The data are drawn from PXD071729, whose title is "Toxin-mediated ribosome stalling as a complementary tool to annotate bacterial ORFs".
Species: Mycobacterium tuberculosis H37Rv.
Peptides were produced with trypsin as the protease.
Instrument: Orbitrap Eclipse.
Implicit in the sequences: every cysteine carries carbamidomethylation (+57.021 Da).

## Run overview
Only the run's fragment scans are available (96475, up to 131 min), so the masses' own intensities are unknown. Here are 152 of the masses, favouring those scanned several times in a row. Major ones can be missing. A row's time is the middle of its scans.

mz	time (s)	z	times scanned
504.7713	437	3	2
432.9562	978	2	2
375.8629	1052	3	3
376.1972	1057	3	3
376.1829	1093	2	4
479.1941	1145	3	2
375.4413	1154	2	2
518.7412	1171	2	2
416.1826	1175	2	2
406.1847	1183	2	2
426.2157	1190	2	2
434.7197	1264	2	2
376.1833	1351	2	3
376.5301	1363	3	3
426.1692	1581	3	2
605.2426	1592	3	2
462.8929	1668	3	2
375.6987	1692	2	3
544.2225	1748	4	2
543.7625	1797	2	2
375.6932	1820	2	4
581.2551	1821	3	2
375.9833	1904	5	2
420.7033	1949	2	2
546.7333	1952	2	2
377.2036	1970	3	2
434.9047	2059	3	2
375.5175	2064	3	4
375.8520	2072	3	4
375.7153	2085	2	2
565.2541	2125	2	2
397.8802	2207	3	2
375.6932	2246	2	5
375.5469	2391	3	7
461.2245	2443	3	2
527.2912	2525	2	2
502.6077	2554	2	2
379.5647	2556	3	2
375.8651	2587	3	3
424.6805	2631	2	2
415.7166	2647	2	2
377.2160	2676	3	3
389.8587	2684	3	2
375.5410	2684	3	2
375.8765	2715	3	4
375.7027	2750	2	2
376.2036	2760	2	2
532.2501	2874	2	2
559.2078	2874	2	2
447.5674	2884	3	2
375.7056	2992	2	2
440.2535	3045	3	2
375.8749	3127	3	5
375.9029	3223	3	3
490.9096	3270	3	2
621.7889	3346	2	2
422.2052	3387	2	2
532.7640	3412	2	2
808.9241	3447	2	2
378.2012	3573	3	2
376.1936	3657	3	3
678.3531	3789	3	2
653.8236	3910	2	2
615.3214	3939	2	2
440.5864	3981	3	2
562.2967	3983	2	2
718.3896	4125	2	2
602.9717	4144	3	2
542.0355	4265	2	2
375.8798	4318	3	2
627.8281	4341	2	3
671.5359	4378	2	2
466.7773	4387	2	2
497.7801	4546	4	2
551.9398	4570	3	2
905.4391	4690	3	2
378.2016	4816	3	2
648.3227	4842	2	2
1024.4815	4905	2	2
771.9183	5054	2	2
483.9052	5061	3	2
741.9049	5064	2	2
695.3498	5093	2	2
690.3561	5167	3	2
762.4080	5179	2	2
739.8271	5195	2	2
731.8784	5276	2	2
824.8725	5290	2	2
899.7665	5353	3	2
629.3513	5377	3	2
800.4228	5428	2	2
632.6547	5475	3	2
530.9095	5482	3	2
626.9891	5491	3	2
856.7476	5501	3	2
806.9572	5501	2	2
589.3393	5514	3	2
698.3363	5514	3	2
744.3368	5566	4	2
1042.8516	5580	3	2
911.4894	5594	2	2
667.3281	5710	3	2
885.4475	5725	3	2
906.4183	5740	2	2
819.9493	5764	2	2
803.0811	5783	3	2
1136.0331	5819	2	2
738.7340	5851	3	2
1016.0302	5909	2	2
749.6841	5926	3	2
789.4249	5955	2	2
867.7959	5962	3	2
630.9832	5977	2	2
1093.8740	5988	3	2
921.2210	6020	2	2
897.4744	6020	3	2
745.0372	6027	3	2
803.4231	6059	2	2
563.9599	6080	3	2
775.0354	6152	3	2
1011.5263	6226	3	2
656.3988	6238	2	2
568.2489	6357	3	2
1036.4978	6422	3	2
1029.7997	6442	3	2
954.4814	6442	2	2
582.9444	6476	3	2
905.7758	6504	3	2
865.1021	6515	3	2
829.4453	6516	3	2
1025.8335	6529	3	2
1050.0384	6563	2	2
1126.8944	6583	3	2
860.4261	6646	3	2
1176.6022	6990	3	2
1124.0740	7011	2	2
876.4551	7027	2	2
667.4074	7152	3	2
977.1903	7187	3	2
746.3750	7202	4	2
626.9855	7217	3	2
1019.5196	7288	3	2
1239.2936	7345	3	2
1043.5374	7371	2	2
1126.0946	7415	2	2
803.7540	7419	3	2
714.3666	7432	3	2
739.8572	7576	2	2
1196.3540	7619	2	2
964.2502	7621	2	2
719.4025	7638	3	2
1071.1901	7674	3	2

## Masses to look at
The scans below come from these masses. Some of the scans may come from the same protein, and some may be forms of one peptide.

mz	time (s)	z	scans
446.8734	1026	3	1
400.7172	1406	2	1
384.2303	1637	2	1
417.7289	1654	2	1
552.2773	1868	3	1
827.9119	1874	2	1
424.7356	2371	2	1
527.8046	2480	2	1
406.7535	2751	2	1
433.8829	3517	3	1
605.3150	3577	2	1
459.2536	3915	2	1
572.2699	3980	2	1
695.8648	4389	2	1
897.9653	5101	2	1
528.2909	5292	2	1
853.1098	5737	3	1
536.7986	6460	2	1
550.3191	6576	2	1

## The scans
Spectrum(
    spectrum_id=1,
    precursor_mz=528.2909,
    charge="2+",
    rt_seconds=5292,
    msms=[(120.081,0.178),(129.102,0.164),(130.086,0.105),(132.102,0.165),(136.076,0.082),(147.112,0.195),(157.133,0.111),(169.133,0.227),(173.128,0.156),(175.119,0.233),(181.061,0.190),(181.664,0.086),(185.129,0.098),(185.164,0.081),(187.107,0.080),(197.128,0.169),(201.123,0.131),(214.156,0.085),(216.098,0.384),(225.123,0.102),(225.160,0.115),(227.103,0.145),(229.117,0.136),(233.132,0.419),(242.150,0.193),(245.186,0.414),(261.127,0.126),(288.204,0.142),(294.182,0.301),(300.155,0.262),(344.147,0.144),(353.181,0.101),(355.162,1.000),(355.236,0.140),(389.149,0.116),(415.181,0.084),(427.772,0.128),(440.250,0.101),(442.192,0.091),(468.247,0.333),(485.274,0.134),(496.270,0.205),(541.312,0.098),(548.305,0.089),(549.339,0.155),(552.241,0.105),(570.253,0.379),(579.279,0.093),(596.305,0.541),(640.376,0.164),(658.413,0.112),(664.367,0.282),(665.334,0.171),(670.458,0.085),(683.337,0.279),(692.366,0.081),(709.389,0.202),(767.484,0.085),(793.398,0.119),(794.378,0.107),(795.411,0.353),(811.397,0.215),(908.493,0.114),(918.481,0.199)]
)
Annotated peaks: 132.102 [y1 +L]; 245.186 [y2 +L]; 216.098 [b2 +SQ]; 442.192 [b4 +PE]; 570.253 [b5 +Q]; 683.337 [b6 +I]; 811.397 [b7 +Q]; 355.236 [y3-H2O]; 552.241 [b5-H2O]; 665.334 [b6-H2O]; 794.378 [b7-NH3]; 355.162 [internal-QPE]; 468.247 [internal-PEQI]; 596.305 [internal-PEQIQ]; 709.389 [internal-PEQIQL]
Candidate sequences:
  SQPEQIQLL: 99%

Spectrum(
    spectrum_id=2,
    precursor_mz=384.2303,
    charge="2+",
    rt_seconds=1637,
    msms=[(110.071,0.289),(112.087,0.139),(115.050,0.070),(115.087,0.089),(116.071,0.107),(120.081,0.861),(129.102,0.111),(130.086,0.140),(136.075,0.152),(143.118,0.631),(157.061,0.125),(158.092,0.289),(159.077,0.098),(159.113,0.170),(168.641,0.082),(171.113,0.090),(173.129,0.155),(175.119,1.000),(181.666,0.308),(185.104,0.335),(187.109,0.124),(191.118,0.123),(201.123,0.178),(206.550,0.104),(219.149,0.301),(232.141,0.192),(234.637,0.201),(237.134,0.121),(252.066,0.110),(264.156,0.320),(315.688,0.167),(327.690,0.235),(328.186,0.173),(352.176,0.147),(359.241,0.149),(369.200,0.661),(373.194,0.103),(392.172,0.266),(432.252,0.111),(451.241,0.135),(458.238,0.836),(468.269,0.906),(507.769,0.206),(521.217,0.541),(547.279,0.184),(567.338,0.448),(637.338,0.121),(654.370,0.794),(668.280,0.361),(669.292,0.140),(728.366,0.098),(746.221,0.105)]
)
Annotated peaks: 175.119 [y1 +R]; 232.141 [y2 +G]; 369.200 [y3 +H]; 468.269 [y4 +V]; 234.637 [y4++]; 567.338 [y5 +V]; 654.370 [y6 +S]; 327.690 [y6++]; 201.123 [b2 +LS]; 158.092 [y1-NH3]; 352.176 [y3-NH3]; 451.241 [y4-NH3]; 637.338 [y6-NH3]; 173.129 [a2]; 159.113 [internal-SV-CO]; 187.109 [internal-SV]; 237.134 [internal-VH]; 110.071 [Imm-H]; 112.087 [Imm-R-NH3]
Candidate sequences:
  LSVVHGR: 99%

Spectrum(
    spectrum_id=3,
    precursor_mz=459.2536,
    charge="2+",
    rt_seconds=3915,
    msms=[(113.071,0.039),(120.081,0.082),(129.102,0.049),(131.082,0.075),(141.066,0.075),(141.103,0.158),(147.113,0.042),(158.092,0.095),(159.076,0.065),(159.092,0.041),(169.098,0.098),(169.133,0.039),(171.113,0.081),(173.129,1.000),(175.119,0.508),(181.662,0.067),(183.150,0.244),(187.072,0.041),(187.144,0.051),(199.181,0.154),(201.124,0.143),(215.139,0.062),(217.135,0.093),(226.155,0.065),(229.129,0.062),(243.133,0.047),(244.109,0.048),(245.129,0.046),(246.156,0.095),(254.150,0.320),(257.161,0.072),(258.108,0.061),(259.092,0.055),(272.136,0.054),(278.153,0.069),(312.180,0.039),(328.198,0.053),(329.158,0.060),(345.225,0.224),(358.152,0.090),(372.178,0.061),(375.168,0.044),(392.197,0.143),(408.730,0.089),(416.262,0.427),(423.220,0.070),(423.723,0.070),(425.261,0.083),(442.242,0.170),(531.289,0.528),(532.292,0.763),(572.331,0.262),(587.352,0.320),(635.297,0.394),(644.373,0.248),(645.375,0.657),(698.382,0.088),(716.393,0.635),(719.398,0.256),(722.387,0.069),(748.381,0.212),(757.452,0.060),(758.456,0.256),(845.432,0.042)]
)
Annotated peaks: 175.119 [y1 +R]; 312.180 [y2 +H]; 425.261 [y3 +L]; 572.331 [y4 +F]; 719.398 [y5 +F]; 408.730 [y6++ +P]; 158.092 [y1-NH3]; 278.153 [y4-NH3++]; 171.113 [a2]; 120.081 [Imm-F]
Candidate sequences:
  TPFFLHR: 90%
Likely also present: APIGWNMK (2+, m/z 458.74): 147.113 [y1]; 169.098 [b2]; 392.197 [y3]; 635.297 [y5]; 748.381 [y6]; 845.432 [y7]

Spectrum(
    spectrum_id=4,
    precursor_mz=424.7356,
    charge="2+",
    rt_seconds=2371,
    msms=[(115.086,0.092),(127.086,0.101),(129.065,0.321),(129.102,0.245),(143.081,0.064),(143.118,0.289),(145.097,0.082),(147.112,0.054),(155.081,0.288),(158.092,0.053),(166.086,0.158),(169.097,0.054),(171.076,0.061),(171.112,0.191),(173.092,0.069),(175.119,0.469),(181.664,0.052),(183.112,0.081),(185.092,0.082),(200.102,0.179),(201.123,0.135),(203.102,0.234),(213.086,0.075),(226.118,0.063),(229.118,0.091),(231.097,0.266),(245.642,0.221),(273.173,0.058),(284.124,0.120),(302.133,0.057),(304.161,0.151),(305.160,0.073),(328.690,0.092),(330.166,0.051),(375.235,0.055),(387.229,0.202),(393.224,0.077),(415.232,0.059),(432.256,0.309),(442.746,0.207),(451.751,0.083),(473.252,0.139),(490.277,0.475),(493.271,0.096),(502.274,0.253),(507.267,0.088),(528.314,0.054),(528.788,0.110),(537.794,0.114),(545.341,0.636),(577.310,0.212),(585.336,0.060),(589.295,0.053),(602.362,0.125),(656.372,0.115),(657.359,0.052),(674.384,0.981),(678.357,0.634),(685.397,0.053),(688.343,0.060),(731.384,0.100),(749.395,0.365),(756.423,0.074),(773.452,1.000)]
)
Annotated peaks: 175.119 [y1 +R]; 393.224 [y3 +AF]; 490.277 [y4 +P]; 245.642 [y4++]; 577.310 [y5 +S]; 678.357 [y6 +T]; 749.395 [y7 +A]; 171.112 [b2 +VA]; 158.092 [y1-NH3]; 305.160 [y2-NH3]; 473.252 [y4-NH3]; 731.384 [y7-H2O]; 143.118 [a2]
Candidate sequences:
  VATSPAFR: 99%
Likely also present: AGAATEVELKER (3+, m/z 425.23): 129.065 [b2]; 200.102 [b3]; 304.161 [y2]; 432.256 [y3]; 545.341 [y4]; 674.384 [y5]; 773.452 [y6]

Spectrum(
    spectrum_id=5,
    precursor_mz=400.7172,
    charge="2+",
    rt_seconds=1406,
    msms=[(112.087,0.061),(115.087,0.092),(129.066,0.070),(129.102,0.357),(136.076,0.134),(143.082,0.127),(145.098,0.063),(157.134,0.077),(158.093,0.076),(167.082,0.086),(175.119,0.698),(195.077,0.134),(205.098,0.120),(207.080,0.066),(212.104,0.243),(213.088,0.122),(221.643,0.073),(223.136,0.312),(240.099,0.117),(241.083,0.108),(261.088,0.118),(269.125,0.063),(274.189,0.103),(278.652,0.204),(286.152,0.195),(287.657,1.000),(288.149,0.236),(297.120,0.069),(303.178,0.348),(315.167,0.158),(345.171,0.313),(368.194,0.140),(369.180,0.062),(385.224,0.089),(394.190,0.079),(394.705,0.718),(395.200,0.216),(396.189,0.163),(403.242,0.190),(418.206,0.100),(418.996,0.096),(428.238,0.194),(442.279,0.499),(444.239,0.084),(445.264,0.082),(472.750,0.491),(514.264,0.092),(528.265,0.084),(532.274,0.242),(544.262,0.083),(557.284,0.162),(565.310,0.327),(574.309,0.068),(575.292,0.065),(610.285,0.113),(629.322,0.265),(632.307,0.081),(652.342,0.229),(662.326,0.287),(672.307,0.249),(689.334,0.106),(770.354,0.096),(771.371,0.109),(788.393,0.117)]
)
Annotated peaks: 175.119 [y1 +R]; 274.189 [y2 +V]; 442.279 [y4 +PA]; 221.643 [y4++]; 143.082 [b2 +AA]; 158.093 [y1-NH3]; 115.087 [a2]; 112.087 [Imm-R-NH3]
Candidate sequences:
  AATDPAVR: 90%

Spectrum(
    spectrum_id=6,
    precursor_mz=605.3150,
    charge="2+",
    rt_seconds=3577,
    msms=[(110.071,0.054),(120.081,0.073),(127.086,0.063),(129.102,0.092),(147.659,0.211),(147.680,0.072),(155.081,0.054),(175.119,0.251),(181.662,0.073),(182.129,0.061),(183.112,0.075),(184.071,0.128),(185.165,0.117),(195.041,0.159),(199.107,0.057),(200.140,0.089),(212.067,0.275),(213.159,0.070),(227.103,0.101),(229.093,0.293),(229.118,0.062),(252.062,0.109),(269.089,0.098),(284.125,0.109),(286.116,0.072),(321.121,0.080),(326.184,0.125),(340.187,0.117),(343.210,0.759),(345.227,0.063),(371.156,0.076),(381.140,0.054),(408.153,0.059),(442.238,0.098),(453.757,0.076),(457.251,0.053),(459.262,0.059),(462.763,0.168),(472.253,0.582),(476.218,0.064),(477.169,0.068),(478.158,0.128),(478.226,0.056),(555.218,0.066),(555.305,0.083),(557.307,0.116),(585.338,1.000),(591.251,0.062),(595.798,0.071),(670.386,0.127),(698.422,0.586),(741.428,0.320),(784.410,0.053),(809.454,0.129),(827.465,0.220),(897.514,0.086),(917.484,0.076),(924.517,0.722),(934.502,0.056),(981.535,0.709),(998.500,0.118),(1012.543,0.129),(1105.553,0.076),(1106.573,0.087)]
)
Annotated peaks: 175.119 [y1 +R]; 343.210 [y3 +PA]; 472.253 [y4 +E]; 585.338 [y5 +L]; 698.422 [y6 +L]; 827.465 [y7 +E]; 924.517 [y8 +P]; 462.763 [y8++]; 981.535 [y9 +G]; 229.093 [b2 +NN]; 286.116 [b3 +G]; 326.184 [y3-NH3]; 809.454 [y7-H2O]; 453.757 [y8-H2O++]; 212.067 [b2-NH3]; 269.089 [b3-NH3]; 127.086 [internal-GP-CO]; 155.081 [internal-GP]; 199.107 [internal-PE-CO]; 227.103 [internal-PE]; 284.125 [internal-GPE]; 340.187 [internal-PEL]
Candidate sequences:
  NNGPELLEPAR: 99%

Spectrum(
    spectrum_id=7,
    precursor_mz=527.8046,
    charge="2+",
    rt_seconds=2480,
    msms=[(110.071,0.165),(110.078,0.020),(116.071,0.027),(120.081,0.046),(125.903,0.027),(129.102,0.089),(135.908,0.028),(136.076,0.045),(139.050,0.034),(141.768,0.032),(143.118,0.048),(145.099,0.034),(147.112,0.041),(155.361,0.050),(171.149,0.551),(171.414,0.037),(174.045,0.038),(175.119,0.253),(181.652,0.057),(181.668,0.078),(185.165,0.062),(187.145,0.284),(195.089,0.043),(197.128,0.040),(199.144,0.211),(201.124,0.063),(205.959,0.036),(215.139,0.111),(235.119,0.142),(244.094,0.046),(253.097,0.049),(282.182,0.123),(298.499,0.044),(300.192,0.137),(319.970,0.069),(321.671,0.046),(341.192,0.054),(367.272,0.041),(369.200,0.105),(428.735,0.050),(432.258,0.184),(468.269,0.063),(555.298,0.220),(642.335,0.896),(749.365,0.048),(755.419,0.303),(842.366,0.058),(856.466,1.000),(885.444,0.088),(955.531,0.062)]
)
Annotated peaks: 175.119 [y1 +R]; 369.200 [y3 +GH]; 468.269 [y4 +V]; 555.298 [y5 +S]; 642.335 [y6 +S]; 321.671 [y6++]; 755.419 [y7 +I]; 856.466 [y8 +T]; 428.735 [y8++]; 955.531 [y9 +V]; 199.144 [b2 +VV]; 300.192 [b3 +T]; 282.182 [b3-H2O]; 171.149 [a2]; 187.145 [internal-TI-CO]; 195.089 [internal-GH]; 197.128 [internal-TI-H2O]; 201.124 [internal-VT]; 215.139 [internal-TI]; 110.071 [Imm-H]
Candidate sequences:
  VVTISSVGHR: 99%

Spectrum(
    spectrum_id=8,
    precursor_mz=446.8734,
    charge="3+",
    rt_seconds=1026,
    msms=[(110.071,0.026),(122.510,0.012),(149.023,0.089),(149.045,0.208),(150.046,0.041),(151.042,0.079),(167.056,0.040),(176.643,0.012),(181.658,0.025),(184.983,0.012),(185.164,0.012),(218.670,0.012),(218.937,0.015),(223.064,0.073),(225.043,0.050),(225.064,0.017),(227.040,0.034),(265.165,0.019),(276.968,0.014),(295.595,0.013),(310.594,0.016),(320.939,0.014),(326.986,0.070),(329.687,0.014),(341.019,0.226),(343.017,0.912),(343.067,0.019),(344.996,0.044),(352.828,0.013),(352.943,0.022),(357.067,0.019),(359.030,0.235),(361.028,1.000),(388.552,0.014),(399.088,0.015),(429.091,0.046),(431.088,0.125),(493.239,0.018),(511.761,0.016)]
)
Annotated peaks: 265.165 [y4++]; 329.687 [y5++ +E]; 493.239 [y8++ +PDD]; 110.071 [Imm-H]
Candidate sequences:
  HSEPDDEPTRR: 90%

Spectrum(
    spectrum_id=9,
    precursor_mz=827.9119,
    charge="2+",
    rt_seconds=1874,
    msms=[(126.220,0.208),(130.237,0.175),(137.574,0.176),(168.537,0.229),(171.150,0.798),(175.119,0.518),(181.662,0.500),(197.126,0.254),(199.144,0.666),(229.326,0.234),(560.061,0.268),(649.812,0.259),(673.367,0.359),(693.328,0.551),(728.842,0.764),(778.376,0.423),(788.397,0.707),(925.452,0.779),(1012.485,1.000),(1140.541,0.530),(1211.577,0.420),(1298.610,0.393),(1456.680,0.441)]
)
Annotated peaks: 175.119 [y1 +R]; 673.367 [y5]; 788.397 [y6 +D]; 925.452 [y7 +H]; 1012.485 [y8 +S]; 1140.541 [y9 +Q]; 1211.577 [y10 +A]; 1298.610 [y11 +S]; 649.812 [y11++]; 693.328 [y12++ +S]; 1456.680 [y13 +A]; 728.842 [y13++]; 778.376 [y14++ +V]; 199.144 [b2 +VV]; 171.150 [a2]
Candidate sequences:
  VVASSAQSHDEQLQR: 99%

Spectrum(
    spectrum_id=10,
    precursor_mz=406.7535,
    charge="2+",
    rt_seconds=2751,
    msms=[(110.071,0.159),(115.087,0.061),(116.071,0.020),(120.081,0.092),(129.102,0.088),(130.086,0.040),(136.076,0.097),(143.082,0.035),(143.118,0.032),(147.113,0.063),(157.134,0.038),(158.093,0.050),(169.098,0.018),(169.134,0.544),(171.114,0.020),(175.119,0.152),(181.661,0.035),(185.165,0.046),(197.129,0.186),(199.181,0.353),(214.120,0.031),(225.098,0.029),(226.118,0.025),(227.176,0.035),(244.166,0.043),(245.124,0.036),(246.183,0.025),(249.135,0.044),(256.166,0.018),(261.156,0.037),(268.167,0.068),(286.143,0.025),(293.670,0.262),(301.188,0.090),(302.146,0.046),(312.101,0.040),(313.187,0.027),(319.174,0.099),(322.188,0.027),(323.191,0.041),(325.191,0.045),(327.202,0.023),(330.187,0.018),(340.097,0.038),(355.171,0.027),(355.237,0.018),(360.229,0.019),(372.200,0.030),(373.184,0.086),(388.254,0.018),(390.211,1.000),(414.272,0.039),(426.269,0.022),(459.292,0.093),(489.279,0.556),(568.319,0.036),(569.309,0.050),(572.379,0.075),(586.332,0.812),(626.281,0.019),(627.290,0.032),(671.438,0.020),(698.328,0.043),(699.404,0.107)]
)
Annotated peaks: 175.119 [y1 +R]; 319.174 [y3 +GS]; 390.211 [y4 +A]; 489.279 [y5 +V]; 586.332 [y6 +P]; 293.670 [y6++]; 227.176 [b2 +LL]; 158.093 [y1-NH3]; 245.124 [y2-NH3]; 302.146 [y3-NH3]; 372.200 [y4-H2O]; 373.184 [y4-NH3]; 568.319 [y6-H2O]; 569.309 [y6-NH3]; 199.181 [a2]; 143.118 [internal-VA-CO]; 169.134 [internal-PV-CO]; 171.114 [internal-VA]; 197.129 [internal-PV]; 268.167 [internal-PVA]; 325.191 [internal-PVAG]
Candidate sequences:
  LLPVAGSR: 99%
Likely also present: AAVIAAAVK (2+, m/z 407.26): 143.082 [b2]; 147.113 [y1]; 246.183 [y2]; 355.237 [b4]; 388.254 [y4]; 426.269 [b5]; 459.292 [y5]; 572.379 [y6]

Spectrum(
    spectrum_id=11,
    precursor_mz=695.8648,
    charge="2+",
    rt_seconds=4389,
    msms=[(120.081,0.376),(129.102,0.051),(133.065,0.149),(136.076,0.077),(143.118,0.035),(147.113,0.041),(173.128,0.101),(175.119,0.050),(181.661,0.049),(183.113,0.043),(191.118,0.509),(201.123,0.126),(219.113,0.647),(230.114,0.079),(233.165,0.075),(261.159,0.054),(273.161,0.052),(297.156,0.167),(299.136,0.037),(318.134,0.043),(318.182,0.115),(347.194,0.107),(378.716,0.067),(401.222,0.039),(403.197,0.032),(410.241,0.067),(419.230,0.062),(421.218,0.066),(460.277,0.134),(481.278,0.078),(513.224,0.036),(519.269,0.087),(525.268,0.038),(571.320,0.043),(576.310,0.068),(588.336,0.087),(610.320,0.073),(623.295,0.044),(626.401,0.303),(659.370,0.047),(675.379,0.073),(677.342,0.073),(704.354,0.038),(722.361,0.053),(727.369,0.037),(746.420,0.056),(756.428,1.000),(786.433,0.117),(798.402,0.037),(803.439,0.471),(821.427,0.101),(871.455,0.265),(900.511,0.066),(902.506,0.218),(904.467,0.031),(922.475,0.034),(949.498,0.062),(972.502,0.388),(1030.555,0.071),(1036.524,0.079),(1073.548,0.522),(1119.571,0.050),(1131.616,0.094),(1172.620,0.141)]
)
Annotated peaks: 147.113 [y1 +K]; 347.194 [y3 +AE]; 460.277 [y4 +L]; 588.336 [y5 +Q]; 659.370 [y6 +A]; 756.428 [y7 +P]; 378.716 [y7++]; 871.455 [y8 +D]; 972.502 [y9 +T]; 1073.548 [y10 +T]; 1172.620 [y11 +V]; 219.113 [b2 +FA]; 318.182 [b3 +V]; 419.230 [b4 +T]; 129.102 [y1-H2O]; 401.222 [b4-H2O]; 191.118 [a2]; 173.128 [internal-VT-CO]; 183.113 [internal-VT-H2O]; 201.123 [internal-VT]; 297.156 [internal-PAQ]; 410.241 [internal-PAQL]; 481.278 [internal-PAQLA]; 610.320 [internal-PAQLAE]; 120.081 [Imm-F]
Candidate sequences:
  FAVTTDPAQLAEK: 99%
Likely also present: ANAQHTVVTQSYCPLALGR (3+, m/z 696.02): 175.119 [y1]; 623.295 [b6]; 626.401 [y6]; 722.361 [b7]; 786.433 [y7]; 821.427 [b8]; 922.475 [b9]; 949.498 [y8]; 1036.524 [y9]

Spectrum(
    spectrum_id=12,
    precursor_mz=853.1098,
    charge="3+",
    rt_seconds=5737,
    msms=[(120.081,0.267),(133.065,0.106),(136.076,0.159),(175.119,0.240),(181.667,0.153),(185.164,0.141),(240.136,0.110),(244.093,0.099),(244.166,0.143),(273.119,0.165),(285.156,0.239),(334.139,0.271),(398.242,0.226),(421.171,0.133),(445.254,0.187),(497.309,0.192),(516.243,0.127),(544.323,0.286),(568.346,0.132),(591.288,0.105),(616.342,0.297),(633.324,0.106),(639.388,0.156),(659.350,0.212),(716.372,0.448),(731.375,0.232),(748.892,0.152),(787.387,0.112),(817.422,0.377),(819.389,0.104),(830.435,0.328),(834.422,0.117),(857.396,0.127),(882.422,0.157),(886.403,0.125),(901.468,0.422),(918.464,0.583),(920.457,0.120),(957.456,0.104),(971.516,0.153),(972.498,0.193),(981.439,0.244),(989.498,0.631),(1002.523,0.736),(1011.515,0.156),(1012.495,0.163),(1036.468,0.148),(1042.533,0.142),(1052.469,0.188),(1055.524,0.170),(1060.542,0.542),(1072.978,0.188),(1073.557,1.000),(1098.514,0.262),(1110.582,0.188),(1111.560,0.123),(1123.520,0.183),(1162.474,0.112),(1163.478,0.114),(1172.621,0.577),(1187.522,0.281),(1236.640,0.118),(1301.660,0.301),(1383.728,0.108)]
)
Annotated peaks: -
Candidate sequences: no confident match
Part of the spectrum fits: LSGFEVATAVDGAEALR (2+, m/z 853.44): 175.119 [y1]; 616.342 [y6]; 633.324 [b6]; 830.435 [y8]; 901.468 [y9]; 1002.523 [y10]; 1073.557 [y11]; 1172.621 [y12]

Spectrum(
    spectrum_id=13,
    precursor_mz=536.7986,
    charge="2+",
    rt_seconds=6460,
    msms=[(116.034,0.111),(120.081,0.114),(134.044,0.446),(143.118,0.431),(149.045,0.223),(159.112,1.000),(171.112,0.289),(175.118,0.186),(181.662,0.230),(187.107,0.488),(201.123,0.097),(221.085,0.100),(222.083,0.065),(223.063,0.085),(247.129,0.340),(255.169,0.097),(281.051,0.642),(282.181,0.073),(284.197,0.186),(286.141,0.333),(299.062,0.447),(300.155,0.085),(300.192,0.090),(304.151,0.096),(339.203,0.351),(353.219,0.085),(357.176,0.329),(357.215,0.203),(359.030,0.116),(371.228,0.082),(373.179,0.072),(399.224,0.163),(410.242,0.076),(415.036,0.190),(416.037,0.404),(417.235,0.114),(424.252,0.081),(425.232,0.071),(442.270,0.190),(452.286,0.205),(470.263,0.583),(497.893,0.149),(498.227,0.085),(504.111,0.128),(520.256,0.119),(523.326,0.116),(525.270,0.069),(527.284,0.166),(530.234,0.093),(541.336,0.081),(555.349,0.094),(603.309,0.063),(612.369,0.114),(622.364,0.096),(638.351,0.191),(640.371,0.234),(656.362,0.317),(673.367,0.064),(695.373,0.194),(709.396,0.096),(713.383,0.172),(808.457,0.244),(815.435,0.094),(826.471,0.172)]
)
Annotated peaks: 134.044 [y1 +D]; 247.129 [y2 +L]; 304.151 [y3 +G]; 417.235 [y4 +L]; 187.107 [b2 +SV]; 300.192 [b3 +L]; 357.215 [b4 +G]; 541.336 [b6 +LA]; 656.362 [b7 +D]; 826.471 [b9 +LG]; 116.034 [y1-H2O]; 286.141 [y3-H2O]; 399.224 [y4-H2O]; 282.181 [b3-H2O]; 339.203 [b4-H2O]; 452.286 [b5-H2O]; 523.326 [b6-H2O]; 638.351 [b7-H2O]; 808.457 [b9-H2O]; 159.112 [a2]; 143.118 [internal-LG-CO]; 171.112 [internal-LG]; 284.197 [internal-LGL]; 300.155 [internal-LAD]; 357.176 [internal-GLAD]
Candidate sequences:
  SVLGLADLGLD: 99%

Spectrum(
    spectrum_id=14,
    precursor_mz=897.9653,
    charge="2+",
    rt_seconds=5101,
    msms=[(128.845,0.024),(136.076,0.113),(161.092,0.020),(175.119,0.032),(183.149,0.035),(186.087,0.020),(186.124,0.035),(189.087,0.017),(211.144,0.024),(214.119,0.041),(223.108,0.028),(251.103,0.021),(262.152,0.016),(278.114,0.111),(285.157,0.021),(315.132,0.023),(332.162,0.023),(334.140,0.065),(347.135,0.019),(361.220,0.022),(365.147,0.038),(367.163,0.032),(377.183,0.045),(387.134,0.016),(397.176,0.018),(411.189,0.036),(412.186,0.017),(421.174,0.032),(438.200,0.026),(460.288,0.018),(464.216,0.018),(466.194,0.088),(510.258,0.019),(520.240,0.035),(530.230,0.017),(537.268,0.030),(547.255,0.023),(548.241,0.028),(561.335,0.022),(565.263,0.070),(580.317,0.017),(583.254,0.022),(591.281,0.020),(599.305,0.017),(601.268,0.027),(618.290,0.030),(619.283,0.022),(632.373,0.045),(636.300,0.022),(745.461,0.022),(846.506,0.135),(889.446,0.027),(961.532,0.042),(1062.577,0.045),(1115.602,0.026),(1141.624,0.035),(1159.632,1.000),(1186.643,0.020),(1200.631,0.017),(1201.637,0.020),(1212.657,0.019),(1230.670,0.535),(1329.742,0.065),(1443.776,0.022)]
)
Annotated peaks: 175.119 [y1 +R]; 262.152 [y2 +S]; 361.220 [y3 +V]; 460.288 [y4 +V]; 561.335 [y5 +T]; 632.373 [y6 +A]; 745.461 [y7 +I]; 846.506 [y8 +T]; 961.532 [y9 +D]; 1062.577 [y10 +T]; 1159.632 [y11 +P]; 580.317 [y11++]; 1230.670 [y12 +A]; 1329.742 [y13 +V]; 1443.776 [y14 +N]; 189.087 [b2 +TS]; 466.194 [b4 +YN]; 565.263 [b5 +V]; 636.300 [b6 +A]; 1141.624 [y11-H2O]; 1212.657 [y12-H2O]; 334.140 [b3-H2O]; 547.255 [b5-H2O]; 548.241 [b5-NH3]; 618.290 [b6-H2O]; 161.092 [a2]; 438.200 [a4]; 537.268 [a5]; 889.446 [precursor-NH3++]; 186.124 [internal-NV-CO]; 214.119 [internal-NV]; 223.108 [internal-SY-CO]; 251.103 [internal-SY]; 278.114 [internal-YN]; 285.157 [internal-NVA]; 347.135 [internal-SYN-H2O]; 365.147 [internal-SYN]; 377.183 [internal-YNV]; 464.216 [internal-SYNV]; 599.305 [internal-PTDTIA]; 136.076 [Imm-Y]
Candidate sequences:
  TSYNVAPTDTIATVVSR: 99%

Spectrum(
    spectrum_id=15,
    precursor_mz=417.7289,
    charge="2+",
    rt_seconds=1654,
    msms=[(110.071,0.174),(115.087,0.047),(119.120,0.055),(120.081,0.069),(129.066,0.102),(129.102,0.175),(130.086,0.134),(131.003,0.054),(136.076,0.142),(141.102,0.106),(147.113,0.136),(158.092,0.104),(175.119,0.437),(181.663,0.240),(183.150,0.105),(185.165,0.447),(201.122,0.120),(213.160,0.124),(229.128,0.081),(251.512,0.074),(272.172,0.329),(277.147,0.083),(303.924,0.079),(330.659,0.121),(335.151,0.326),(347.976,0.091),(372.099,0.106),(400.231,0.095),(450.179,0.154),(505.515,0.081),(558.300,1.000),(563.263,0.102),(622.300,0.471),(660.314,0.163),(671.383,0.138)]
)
Annotated peaks: -
Candidate sequences: no peptide assigned

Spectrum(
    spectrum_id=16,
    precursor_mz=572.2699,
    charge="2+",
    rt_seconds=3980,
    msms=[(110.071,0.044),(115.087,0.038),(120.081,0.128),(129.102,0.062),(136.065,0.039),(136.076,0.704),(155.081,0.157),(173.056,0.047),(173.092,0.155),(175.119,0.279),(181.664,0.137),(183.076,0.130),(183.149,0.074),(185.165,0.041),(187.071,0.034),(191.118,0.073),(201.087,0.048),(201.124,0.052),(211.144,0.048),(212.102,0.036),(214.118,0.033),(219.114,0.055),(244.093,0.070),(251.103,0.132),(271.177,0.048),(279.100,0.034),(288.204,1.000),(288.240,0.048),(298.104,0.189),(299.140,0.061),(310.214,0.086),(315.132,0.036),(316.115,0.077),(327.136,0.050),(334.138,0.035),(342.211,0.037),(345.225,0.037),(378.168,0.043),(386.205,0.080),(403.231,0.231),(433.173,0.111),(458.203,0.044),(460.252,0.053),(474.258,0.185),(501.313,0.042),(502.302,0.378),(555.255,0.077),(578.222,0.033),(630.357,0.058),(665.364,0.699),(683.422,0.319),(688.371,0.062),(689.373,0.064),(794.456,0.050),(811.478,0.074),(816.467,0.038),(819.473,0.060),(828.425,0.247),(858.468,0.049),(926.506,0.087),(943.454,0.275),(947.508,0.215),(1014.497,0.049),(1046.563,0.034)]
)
Annotated peaks: 175.119 [y1 +R]; 288.204 [y2 +L]; 403.231 [y3 +D]; 502.302 [y4 +V]; 665.364 [y5 +Y]; 828.425 [y6 +Y]; 943.454 [y7 +D]; 1014.497 [y8 +A]; 201.087 [b2 +EA]; 316.115 [b3 +D]; 271.177 [y2-NH3]; 386.205 [y3-NH3]; 183.076 [b2-H2O]; 298.104 [b3-H2O]; 173.092 [a2]; 187.071 [internal-AD]; 251.103 [internal-DY-CO]; 279.100 [internal-DY]; 299.140 [internal-YY-CO]; 327.136 [internal-YY]; 378.168 [internal-YVD]; 136.076 [Imm-Y]
Candidate sequences:
  EADYYVDLR: 99%
Likely also present: AAAADIEAIAAR (2+, m/z 571.81): 214.118 [b3]; 501.313 [y5]; 630.357 [y6]; 858.468 [y8]

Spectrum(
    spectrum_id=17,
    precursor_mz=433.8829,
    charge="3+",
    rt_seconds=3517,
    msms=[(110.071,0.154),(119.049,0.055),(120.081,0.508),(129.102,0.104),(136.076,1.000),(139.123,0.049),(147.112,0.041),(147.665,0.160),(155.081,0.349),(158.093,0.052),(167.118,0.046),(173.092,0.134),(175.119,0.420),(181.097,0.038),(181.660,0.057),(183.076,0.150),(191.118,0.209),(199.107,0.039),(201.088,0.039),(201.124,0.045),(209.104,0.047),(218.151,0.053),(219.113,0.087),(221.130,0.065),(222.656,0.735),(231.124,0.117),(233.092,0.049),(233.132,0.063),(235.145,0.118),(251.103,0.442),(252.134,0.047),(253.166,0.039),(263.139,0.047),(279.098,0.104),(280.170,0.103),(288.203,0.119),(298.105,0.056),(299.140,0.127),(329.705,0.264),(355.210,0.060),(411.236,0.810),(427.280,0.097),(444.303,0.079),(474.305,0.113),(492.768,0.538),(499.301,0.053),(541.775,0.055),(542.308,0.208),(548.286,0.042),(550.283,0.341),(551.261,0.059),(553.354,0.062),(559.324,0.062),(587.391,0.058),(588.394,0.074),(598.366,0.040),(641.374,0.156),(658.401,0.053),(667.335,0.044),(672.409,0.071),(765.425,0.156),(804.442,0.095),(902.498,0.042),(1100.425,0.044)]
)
Compared with scan 16, the neutral mass is about 156.10 Da heavier. The peaks in common include scan 16's b2 and y1. Shifted by that mass: scan 16's y2 to 444.303 (y3 here), y4 to 658.401 (y5 here).
Annotated peaks: 175.119 [y1 +R]; 444.303 [y3 +LR]; 222.656 [y3++]; 280.170 [y4++ +D]; 658.401 [y5 +V]; 329.705 [y5++]; 411.236 [y6++ +Y]; 492.768 [y7++ +Y]; 550.283 [y8++ +D]; 201.088 [b2 +EA]; 158.093 [y1-NH3]; 427.280 [y3-NH3]; 542.308 [y4-NH3]; 641.374 [y5-NH3]; 804.442 [y6-NH3]; 541.775 [y8-NH3++]; 183.076 [b2-H2O]; 298.105 [b3-H2O]; 173.092 [a2]; 235.145 [internal-YV-CO]; 251.103 [internal-DY-CO]; 263.139 [internal-YV]; 279.098 [internal-DY]; 136.076 [Imm-Y]
Candidate sequences:
  EADYYVDLRR: 99%

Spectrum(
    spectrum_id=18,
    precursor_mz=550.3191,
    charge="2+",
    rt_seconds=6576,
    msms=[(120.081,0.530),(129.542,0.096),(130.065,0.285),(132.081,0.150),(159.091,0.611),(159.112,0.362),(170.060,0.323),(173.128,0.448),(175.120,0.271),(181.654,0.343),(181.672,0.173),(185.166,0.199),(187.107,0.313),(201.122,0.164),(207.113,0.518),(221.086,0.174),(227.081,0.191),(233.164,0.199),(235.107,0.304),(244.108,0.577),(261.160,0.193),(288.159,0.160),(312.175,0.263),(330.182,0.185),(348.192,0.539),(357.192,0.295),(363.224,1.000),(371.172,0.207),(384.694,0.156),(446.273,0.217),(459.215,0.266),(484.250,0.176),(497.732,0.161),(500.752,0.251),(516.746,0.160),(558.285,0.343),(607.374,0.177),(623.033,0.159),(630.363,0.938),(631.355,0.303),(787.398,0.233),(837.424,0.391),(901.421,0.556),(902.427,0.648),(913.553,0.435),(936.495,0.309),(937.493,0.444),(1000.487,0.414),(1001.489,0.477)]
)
Annotated peaks: 446.273 [y3 +WIK]; 630.363 [y5 +PS]; 913.553 [y8 +GLI]; 244.108 [b2 +WG]; 357.192 [b3 +L]; 363.224 [y6-H2O++]; 371.172 [internal-PSW]; 159.091 [Imm-W]
Candidate sequences:
  WGLIPSWIK: 98%
Likely also present: VSLSFLVDDLVM(+15.99)HR (3+, m/z 549.62): 175.120 [y1]; 187.107 [b2]; 459.215 [y3]; 558.285 [y4]; 901.421 [y7]; 1000.487 [y8]

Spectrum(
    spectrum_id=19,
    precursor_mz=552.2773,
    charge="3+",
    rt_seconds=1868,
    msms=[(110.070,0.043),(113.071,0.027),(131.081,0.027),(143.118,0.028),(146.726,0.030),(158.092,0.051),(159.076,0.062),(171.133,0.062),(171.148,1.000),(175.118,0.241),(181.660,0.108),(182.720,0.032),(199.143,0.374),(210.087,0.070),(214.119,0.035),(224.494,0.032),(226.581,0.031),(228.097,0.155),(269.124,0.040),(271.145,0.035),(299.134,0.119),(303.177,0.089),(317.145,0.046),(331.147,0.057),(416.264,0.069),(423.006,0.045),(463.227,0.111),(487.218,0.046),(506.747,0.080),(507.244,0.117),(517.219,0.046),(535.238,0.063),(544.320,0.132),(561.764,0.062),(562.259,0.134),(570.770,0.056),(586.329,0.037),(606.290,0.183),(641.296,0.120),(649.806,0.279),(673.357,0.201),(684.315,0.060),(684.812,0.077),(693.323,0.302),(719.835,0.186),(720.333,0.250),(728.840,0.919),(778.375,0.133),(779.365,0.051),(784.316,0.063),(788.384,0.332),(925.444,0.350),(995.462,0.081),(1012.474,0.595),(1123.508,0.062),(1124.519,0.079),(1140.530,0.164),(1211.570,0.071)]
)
The same neutral mass as scan 9, at another charge and at about the same time. Recurring here: that scan's y7, y8, y9, y10, y11++, y12++, y13++ and y14++.
Annotated peaks: 175.118 [y1 +R]; 303.177 [y2 +Q]; 416.264 [y3 +L]; 544.320 [y4 +Q]; 673.357 [y5 +E]; 788.384 [y6 +D]; 925.444 [y7 +H]; 463.227 [y7++]; 1012.474 [y8 +S]; 506.747 [y8++]; 1140.530 [y9 +Q]; 570.770 [y9++]; 1211.570 [y10 +A]; 606.290 [y10++]; 649.806 [y11++ +S]; 693.323 [y12++ +S]; 728.840 [y13++ +A]; 778.375 [y14++ +V]; 199.143 [b2 +VV]; 158.092 [y1-NH3]; 995.462 [y8-NH3]; 1123.508 [y9-NH3]; 561.764 [y9-H2O++]; 562.259 [y9-NH3++]; 641.296 [y11-NH3++]; 684.315 [y12-H2O++]; 684.812 [y12-NH3++]; 719.835 [y13-H2O++]; 720.333 [y13-NH3++]; 171.148 [a2]; 131.081 [internal-AS-CO]; 159.076 [internal-AS]; 317.145 [internal-ASSA]; 110.070 [Imm-H]; 1124.519 [y9-NH3 isotope]
Candidate sequences:
  VVASSAQSHDEQLQR: 99%

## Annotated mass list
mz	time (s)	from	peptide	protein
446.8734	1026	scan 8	HSEPDDEPTRR	Abasic site processing protein (O05872)
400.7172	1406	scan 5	AATDPAVR	Probable oxidoreductase (O53613)
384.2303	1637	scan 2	LSVVHGR	pyrE
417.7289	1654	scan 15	unassigned	-
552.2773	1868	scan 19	VVASSAQSHDEQLQR	Probable oxidoreductase (O53613)
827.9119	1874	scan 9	VVASSAQSHDEQLQR	Probable oxidoreductase (O53613)
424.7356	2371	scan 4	VATSPAFR	Abasic site processing protein (O05872)
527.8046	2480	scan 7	VVTISSVGHR	Probable oxidoreductase (O53613)
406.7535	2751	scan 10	LLPVAGSR	Probable oxidoreductase (O53613)
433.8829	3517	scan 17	EADYYVDLRR	pyrE
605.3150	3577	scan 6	NNGPELLEPAR	Abasic site processing protein (O05872)
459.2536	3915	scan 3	TPFFLHR	Abasic site processing protein (O05872)
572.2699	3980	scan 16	EADYYVDLR	pyrE
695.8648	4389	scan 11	FAVTTDPAQLAEK	Abasic site processing protein (O05872)
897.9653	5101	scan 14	TSYNVAPTDTIATVVSR	Abasic site processing protein (O05872)
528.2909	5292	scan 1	SQPEQIQLL	Abasic site processing protein (O05872)
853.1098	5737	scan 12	unassigned	-
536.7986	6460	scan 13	SVLGLADLGLD	pyrE
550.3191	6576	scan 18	WGLIPSWIK	Abasic site processing protein (O05872)

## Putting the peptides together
- Scans 1, 3, 4, 6, 8, 11, 14 and 18: 8 peptides of Abasic site processing protein (Rv3226c, O05872). These scans cover residues 5-17, 32-59, 65-73, 95-102, 135-141 and 233-252 of its 252 residues.
- Scans 2, 13, 16 and 17: 4 peptides of Orotate phosphoribosyltransferase (pyrE, P9WHK9). These scans cover residues 16-22, 30-39 and 169-179 of its 179 residues.
- Scans 5, 7, 9, 10 and 19: 4 peptides of Probable oxidoreductase (Rv0068, O53613). These scans cover residues 137-154, 246-253 and 272-286 of its 303 residues.